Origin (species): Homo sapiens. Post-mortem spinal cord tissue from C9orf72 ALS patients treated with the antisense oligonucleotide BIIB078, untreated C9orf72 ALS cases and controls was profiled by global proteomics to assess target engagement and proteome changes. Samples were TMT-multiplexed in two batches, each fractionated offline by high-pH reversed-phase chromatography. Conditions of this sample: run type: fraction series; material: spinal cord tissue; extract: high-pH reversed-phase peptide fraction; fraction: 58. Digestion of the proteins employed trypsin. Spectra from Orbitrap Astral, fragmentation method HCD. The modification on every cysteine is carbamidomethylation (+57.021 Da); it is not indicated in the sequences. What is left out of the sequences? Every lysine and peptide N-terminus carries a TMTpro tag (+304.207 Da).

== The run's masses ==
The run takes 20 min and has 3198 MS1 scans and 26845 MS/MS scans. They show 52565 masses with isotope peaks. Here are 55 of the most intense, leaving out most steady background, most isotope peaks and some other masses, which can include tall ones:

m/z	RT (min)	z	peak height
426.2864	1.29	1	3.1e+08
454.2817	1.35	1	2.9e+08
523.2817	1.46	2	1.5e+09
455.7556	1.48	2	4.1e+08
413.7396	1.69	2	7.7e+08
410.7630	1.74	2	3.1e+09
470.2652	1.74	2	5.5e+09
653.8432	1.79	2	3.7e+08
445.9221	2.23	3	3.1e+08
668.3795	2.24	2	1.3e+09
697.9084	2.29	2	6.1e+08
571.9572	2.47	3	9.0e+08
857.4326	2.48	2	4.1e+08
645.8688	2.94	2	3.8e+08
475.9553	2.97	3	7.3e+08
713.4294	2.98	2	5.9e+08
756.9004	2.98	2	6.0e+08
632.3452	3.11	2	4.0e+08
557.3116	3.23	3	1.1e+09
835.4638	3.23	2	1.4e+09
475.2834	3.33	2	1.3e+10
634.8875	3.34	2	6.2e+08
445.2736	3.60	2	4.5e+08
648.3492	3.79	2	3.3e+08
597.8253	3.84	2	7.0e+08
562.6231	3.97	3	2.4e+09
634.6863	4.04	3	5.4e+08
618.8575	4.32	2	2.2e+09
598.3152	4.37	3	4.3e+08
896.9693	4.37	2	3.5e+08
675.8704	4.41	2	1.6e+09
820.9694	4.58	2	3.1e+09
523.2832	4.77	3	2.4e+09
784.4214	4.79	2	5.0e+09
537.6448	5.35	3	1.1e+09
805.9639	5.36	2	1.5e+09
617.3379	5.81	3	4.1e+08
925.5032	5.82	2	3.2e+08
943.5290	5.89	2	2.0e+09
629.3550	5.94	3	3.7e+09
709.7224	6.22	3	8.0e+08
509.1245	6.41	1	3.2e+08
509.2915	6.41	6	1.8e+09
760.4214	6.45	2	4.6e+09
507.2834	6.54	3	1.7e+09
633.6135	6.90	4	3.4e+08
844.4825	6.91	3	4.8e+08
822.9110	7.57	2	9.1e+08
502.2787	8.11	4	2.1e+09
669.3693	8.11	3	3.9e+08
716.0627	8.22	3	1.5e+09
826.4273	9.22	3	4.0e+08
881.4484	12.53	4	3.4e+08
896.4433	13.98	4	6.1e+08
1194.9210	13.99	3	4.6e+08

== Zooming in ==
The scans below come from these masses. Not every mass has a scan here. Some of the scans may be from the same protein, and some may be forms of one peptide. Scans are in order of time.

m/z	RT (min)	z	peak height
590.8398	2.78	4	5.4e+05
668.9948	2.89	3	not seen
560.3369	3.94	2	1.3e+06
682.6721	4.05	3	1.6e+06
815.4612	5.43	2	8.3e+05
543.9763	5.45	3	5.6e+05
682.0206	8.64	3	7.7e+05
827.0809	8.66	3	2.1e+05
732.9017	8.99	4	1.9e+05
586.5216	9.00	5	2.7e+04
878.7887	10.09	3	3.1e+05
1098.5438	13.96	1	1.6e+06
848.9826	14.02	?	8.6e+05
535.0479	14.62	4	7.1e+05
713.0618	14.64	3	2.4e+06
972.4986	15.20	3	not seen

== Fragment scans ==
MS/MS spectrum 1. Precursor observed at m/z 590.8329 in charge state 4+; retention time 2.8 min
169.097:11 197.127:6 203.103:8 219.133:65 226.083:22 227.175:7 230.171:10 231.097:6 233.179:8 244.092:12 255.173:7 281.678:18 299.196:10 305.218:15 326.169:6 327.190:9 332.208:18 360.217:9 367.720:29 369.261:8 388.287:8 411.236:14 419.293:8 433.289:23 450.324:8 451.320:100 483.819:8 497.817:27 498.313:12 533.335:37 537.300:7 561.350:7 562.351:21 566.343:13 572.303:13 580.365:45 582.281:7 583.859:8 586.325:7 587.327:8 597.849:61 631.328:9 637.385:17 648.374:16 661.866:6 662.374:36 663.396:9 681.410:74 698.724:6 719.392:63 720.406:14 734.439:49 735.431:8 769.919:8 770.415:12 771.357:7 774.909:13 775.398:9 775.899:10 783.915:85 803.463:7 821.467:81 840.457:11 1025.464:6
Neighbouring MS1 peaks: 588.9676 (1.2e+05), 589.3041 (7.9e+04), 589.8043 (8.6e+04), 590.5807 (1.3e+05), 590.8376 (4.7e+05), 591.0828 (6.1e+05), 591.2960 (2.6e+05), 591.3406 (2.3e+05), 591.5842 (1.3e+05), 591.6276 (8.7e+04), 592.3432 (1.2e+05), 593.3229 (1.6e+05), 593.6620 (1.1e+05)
Rank 1: KQEAEENEITEK (almost certain, 99%)
Source protein: Ubiquitin carboxyl-terminal hydrolase 8 (USP8, P40818)
Assigned peaks: 451.320 [y1], 783.915 [b8++], 681.410 [y3], 719.392 [b7++], 597.849 [b5++], 580.365 [y2], 533.335 [b4++], 662.374 [b6++], 497.817 [b3++], 433.289 [b2++], 226.083 [int. EN-H2O], 562.351 [y2-H2O], 281.678 [y2-H2O++], 332.208 [y3-H2O++], 774.909 [b8-H2O++], 244.092 [int. EN], 840.457 [b9++], 775.899 [b8-NH3++ isotope], 775.398 [b8-NH3++], 663.396 [y3-H2O], 203.103 [int. TE-CO], 369.261 [b1++], 586.325 [p-H2O++++], 231.097 [int. TE]

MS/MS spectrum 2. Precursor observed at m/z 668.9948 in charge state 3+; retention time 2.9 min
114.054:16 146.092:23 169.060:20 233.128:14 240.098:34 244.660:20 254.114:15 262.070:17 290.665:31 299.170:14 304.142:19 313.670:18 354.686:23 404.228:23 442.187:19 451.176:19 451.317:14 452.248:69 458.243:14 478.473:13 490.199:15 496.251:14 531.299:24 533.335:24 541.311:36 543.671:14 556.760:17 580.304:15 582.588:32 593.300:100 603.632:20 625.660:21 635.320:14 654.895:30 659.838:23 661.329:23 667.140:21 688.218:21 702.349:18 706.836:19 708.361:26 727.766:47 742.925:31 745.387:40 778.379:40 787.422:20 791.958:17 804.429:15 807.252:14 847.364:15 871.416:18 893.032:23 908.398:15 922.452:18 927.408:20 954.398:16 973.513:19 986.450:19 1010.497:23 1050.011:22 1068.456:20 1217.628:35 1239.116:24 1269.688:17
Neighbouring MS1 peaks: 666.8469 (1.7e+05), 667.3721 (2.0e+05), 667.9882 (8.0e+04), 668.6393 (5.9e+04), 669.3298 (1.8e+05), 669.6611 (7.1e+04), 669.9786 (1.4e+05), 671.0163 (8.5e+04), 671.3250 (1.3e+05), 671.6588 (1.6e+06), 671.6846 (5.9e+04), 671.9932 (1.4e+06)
Rank 1: M(ox)QQYDLQGQPYGTR (almost certain, 99%)
Source protein: BOS complex subunit NCLN (NCLN, Q969V3)
Assigned peaks: 593.300 [y5], 452.248 [b1], 778.379 [y7], 708.361 [b3], 986.450 [b5], 922.452 [b5-CH4SO], 871.416 [b4], 580.304 [b2], 496.251 [y4], 299.170 [int. LQG]

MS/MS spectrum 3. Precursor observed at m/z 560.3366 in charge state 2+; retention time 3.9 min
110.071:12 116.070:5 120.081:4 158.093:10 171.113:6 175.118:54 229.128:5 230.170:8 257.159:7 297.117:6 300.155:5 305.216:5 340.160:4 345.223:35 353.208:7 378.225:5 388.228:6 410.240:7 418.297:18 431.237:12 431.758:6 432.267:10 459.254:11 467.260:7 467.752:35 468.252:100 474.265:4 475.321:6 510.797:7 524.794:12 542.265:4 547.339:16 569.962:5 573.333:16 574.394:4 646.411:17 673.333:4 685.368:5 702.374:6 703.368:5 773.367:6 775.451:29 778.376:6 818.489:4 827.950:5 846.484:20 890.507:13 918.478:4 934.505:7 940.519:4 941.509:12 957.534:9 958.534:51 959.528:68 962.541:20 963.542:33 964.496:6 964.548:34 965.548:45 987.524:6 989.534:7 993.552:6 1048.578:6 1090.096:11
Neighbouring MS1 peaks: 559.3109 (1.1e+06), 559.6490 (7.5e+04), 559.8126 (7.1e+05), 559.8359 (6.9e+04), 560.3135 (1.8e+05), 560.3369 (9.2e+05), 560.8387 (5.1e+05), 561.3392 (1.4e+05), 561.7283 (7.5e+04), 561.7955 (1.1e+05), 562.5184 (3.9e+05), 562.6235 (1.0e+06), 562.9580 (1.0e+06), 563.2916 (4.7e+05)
Rank 1: IEVEAVR (almost certain, 99%)
Source protein: Sickle tail protein homolog (KIAA1217, Q5T5P2)
Assigned peaks: 175.118 [y1], 345.223 [y3], 775.451 [b4], 846.484 [b5], 418.297 [b1], 646.411 [b3], 547.339 [b2], 573.333 [y5], 158.093 [y1-NH3], 257.159 [y2-NH3], 702.374 [y6], 300.155 [int. VEA], 305.216 [whole tag], 474.265 [y4], 818.489 [a5]

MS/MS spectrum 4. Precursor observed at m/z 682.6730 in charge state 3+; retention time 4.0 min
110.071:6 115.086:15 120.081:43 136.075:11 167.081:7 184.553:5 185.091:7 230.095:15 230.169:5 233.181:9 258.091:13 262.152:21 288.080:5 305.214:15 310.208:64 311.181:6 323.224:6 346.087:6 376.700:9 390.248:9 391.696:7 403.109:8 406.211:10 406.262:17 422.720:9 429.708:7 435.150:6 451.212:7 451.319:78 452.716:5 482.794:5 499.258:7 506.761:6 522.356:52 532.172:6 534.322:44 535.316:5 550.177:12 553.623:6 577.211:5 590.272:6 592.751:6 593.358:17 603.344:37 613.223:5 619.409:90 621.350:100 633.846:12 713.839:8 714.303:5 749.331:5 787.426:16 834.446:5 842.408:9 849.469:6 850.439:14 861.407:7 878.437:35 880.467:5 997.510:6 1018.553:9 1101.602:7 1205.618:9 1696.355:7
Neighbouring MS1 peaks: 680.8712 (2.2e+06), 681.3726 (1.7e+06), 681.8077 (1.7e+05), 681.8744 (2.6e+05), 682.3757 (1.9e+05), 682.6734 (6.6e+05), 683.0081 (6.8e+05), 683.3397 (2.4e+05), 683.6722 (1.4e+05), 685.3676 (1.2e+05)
Rank 1: TQSPCFGDDDPAK (almost certain, 99%)
Source protein: Secernin-1 (SCRN1, Q12765)
Assigned peaks: 621.350 [b3], 619.409 [y3], 451.319 [y1], 310.208 [y3++], 522.356 [y2], 534.322 [b2], 120.081 [imm(F)], 603.344 [b3-H2O], 878.437 [b5], 593.358 [a3], 406.262 [b1], 230.095 [int. PC-CO], 305.214 [whole tag], 850.439 [a5], 258.091 [int. PC], 403.109 [int. GDDD], 185.091 [int. SP], 861.407 [b5-NH3], 167.081 [int. SP-H2O], 435.150 [int. FGDD], 849.469 [y5], 346.087 [int. DDD], 288.080 [int. GDD]

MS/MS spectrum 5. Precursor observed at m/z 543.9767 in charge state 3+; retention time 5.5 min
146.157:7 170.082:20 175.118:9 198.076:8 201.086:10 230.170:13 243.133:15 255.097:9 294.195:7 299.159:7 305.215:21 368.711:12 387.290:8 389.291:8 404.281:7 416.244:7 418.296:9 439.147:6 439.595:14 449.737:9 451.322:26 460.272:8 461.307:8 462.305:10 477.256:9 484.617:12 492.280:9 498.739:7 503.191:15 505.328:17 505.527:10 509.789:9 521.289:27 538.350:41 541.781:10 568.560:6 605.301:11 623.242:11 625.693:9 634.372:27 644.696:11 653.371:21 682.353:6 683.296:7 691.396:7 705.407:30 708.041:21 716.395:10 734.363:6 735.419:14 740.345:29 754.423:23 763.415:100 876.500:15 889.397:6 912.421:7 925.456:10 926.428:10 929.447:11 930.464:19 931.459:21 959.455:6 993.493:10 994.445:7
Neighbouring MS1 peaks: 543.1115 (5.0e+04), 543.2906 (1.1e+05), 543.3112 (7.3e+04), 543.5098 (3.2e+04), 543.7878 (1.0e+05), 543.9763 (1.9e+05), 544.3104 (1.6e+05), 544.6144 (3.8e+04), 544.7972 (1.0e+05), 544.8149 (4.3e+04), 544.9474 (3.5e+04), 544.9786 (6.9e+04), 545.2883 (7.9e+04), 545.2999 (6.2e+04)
Rank 1: TDLEITDSK (almost certain, 99%)
Source protein: Phosphatidylinositol 4-phosphate 3-kinase C2 domain-containing subunit alpha (PIK3C2A, O00443)
Assigned peaks: 763.415 [b4], 538.350 [y2], 634.372 [b3], 521.289 [b2], 451.322 [y1], 754.423 [y4], 305.215 [whole tag], 653.371 [y3], 876.500 [b5], 735.419 [a4], 368.711 [y4-H2O++]

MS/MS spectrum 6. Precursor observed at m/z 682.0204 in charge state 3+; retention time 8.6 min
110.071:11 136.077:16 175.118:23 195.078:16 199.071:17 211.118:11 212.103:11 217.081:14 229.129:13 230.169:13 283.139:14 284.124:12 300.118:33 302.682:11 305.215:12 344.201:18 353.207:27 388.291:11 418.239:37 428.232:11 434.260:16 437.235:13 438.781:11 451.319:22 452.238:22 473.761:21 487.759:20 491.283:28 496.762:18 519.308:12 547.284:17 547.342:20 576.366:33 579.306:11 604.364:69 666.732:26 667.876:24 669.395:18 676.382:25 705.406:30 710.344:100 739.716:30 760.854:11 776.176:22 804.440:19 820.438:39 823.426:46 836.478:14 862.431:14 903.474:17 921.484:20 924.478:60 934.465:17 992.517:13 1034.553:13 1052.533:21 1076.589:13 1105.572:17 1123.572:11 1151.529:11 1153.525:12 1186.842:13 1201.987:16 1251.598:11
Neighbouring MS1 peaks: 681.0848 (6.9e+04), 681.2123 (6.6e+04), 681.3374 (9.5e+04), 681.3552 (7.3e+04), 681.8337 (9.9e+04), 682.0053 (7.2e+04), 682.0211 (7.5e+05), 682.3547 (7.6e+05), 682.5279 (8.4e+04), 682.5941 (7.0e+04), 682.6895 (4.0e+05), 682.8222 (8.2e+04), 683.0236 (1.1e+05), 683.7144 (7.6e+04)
Rank 1: EGITDTAQTIYETAAR (almost certain, 99%)
Source protein: Autophagy-related protein 2 homolog B (ATG2B, Q96BY7)
Assigned peaks: 710.344 [y6], 604.364 [b3], 924.478 [y8], 823.426 [y7], 820.438 [b5], 418.239 [y4], 576.366 [a3], 705.406 [b4], 491.283 [b2], 175.118 [y1], 1052.533 [y9], 921.484 [b6], 199.071 [int. TD-H2O], 547.284 [y5], 1105.572 [y10-H2O], 903.474 [b6-H2O], 136.077 [imm(Y)], 434.260 [b1], 217.081 [int. TD], 992.517 [b7], 229.129 [y2-NH3], 305.215 [whole tag], 1123.572 [y10]

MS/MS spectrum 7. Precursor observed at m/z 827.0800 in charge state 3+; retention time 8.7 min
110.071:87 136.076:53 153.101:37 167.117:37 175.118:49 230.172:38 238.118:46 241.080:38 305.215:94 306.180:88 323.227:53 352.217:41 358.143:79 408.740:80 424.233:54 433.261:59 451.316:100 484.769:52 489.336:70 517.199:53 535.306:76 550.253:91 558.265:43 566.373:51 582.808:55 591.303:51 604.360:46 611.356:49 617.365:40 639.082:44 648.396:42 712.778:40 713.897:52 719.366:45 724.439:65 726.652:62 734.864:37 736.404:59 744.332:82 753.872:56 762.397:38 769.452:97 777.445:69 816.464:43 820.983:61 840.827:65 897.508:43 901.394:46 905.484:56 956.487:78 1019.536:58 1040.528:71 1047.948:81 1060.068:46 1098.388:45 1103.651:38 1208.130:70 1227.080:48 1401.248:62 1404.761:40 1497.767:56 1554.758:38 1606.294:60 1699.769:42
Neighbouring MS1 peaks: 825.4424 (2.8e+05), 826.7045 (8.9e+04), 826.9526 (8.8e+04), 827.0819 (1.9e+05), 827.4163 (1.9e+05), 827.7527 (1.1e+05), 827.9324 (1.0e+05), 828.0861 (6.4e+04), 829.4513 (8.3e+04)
Rank 1: ETLEAGNYESPMELCK (almost certain, 99%)
Source protein: PH-interacting protein (PHIP, Q8WWQ0)
Assigned peaks: 451.316 [y1], 305.215 [whole tag], 306.180 [y2++], 535.306 [b2], 777.445 [b4], 724.439 [y3], 1019.536 [b7], 905.484 [b6], 136.076 [imm(Y)], 611.356 [y2], 648.396 [b3]

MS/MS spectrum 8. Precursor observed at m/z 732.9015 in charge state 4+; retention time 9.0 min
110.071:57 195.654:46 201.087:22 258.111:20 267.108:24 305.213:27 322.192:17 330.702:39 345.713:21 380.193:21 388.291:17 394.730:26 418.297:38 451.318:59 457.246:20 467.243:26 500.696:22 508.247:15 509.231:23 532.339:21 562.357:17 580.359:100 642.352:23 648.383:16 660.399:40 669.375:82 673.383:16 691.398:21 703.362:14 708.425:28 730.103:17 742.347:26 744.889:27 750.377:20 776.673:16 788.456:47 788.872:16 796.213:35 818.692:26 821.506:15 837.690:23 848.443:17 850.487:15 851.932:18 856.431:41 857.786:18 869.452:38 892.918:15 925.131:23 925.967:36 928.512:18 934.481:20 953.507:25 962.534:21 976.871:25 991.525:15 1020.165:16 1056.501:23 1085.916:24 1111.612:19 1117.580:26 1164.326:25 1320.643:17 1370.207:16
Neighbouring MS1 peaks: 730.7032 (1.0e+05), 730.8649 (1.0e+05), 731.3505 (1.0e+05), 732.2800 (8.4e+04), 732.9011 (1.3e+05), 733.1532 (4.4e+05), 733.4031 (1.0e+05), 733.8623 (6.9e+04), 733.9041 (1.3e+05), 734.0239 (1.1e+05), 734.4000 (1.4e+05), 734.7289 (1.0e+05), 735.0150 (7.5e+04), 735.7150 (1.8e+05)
Rank 1: LNQQAEELQEIHEIQLQEK (almost certain, 99%)
Source protein: Golgin subfamily A member 4 (GOLGA4, Q13439)
Assigned peaks: 580.359 [y2], 451.318 [y1], 110.071 [imm(H)], 788.456 [b4], 660.399 [b3], 869.452 [b12++], 418.297 [b1], 708.425 [y3], 305.213 [whole tag], 1117.580 [b7], 976.871 [p+++], 509.231 [int. EIHE], 691.398 [y3-NH3], 532.339 [b2], 345.713 [y3-H2O++], 380.193 [int. EIH], 562.357 [y2-H2O], 821.506 [y4], 508.247 [int. QEIH]

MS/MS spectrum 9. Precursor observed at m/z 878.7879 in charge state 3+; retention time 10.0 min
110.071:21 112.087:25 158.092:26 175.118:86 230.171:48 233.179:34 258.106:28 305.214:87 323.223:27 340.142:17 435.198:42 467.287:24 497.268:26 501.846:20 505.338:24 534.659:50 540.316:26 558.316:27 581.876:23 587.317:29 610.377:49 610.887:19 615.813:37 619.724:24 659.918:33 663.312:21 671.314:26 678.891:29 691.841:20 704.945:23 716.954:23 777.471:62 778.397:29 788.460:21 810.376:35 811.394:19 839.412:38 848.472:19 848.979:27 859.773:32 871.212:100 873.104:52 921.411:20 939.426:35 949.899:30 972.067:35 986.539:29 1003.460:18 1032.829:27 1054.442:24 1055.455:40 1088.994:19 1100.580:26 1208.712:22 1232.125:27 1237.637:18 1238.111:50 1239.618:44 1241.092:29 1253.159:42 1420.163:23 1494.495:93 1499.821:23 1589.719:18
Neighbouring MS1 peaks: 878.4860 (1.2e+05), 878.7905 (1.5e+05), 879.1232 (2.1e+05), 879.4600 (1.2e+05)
Rank 1: ISGAEGTKLDDEFLDMER (highly likely, 90%)
Source protein: Endophilin-A3 (SH3GL3, Q99963)
Assigned peaks: 305.214 [whole tag], 175.118 [y1], 873.104 [p-NH3+++], 435.198 [y3], 939.426 [y7], 810.376 [y6], 986.539 [b13++], 258.106 [int. GAE], 848.979 [b11++ isotope], 158.092 [y1-NH3], 1100.580 [b15++], 112.087 [imm(R-NH3)], 1054.442 [y8], 505.338 [b2], 663.312 [y5], 921.411 [y7-H2O], 848.472 [b11++]

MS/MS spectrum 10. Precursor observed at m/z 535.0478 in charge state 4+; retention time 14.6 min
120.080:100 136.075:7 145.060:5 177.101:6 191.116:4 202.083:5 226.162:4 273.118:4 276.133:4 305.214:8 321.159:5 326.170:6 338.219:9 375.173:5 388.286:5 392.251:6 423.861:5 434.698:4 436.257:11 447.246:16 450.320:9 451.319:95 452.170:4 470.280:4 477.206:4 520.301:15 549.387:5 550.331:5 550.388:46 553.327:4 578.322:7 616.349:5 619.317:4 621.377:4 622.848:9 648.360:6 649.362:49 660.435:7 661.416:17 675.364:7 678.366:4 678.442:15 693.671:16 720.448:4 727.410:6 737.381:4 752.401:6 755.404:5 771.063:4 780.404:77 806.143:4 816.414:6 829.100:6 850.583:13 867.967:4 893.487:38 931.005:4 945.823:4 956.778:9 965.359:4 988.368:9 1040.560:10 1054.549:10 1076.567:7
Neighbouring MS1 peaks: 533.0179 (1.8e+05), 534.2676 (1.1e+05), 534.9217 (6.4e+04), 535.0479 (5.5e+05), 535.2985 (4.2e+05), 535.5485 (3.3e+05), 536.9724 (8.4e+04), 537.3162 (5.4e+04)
Rank 1: SWAMLFASGGFQVK (almost certain, 99%)
Source protein: Lambda-crystallin homolog (CRYL1, Q9Y2S2)
Assigned peaks: 120.080 [imm(F)], 451.319 [y1], 780.404 [b4], 649.362 [b3], 550.388 [y2], 893.487 [b5], 661.416 [y3-NH3], 678.442 [y3], 1040.560 [b6], 622.848 [y9++], 305.214 [whole tag], 578.322 [b2], 660.435 [y3-H2O], 392.251 [b1], 550.331 [a2], 202.083 [int. SGG], 145.060 [int. SG], 470.280 [y6++], 621.377 [a3], 273.118 [int. ASGG], 276.133 [int. FQ], 226.162 [y1++]

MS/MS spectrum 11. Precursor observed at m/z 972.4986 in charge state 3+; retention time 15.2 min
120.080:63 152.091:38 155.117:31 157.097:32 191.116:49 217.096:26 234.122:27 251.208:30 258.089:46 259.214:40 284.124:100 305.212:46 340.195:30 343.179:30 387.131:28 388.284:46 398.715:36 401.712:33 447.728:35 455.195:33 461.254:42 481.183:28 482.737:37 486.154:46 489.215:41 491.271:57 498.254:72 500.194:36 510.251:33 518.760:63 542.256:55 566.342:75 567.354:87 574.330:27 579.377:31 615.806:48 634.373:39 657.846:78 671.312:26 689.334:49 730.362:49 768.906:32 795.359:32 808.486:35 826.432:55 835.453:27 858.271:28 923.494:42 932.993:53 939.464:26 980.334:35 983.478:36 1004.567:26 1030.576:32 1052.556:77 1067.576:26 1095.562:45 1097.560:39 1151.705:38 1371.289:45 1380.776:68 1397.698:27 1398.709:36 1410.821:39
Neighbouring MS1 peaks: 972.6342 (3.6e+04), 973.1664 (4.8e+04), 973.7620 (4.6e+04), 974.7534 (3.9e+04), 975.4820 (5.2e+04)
Rank 1: EDQFSALGLDPCLLEDELDK (more likely than not, 75%)
Source protein: Sodium-dependent neutral amino acid transporter SLC6A17 (SLC6A17, Q9H1V8), if the peptide is right
Assigned peaks: 1052.556 [y6], 566.342 [y2], 120.080 [imm(F)], 305.212 [whole tag], 1095.562 [b7], 923.494 [y5], 808.486 [y4]

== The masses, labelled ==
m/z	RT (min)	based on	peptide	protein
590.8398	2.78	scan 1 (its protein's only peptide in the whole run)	KQEAEENEITEK	USP8 (rests on one peptide)
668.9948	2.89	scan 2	M(ox)QQYDLQGQPYGTR	NCLN
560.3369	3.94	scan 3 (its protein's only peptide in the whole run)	IEVEAVR	KIAA1217 (rests on one peptide)
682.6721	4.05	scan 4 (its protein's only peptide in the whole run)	TQSPCFGDDDPAK	SCRN1 (rests on one peptide)
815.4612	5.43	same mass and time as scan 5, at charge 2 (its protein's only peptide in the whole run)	TDLEITDSK	PIK3C2A (rests on one peptide)
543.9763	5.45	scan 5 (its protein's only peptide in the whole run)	TDLEITDSK	PIK3C2A (rests on one peptide)
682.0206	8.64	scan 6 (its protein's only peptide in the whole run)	EGITDTAQTIYETAAR	ATG2B (rests on one peptide)
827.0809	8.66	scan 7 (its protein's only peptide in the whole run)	ETLEAGNYESPMELCK	PHIP (rests on one peptide)
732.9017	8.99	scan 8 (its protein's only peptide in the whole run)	LNQQAEELQEIHEIQLQEK	GOLGA4 (rests on one peptide)
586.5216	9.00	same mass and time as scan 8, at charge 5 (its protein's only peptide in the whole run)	LNQQAEELQEIHEIQLQEK	GOLGA4 (rests on one peptide)
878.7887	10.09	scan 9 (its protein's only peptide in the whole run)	ISGAEGTKLDDEFLDMER	SH3GL3 (rests on one peptide)
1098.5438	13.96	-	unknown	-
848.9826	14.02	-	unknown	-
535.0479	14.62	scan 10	SWAMLFASGGFQVK	CRYL1
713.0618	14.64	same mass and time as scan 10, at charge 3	SWAMLFASGGFQVK	CRYL1
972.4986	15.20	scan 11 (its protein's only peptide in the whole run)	EDQFSALGLDPCLLEDELDK (uncertain)	SLC6A17, if the peptide is right (rests on one peptide)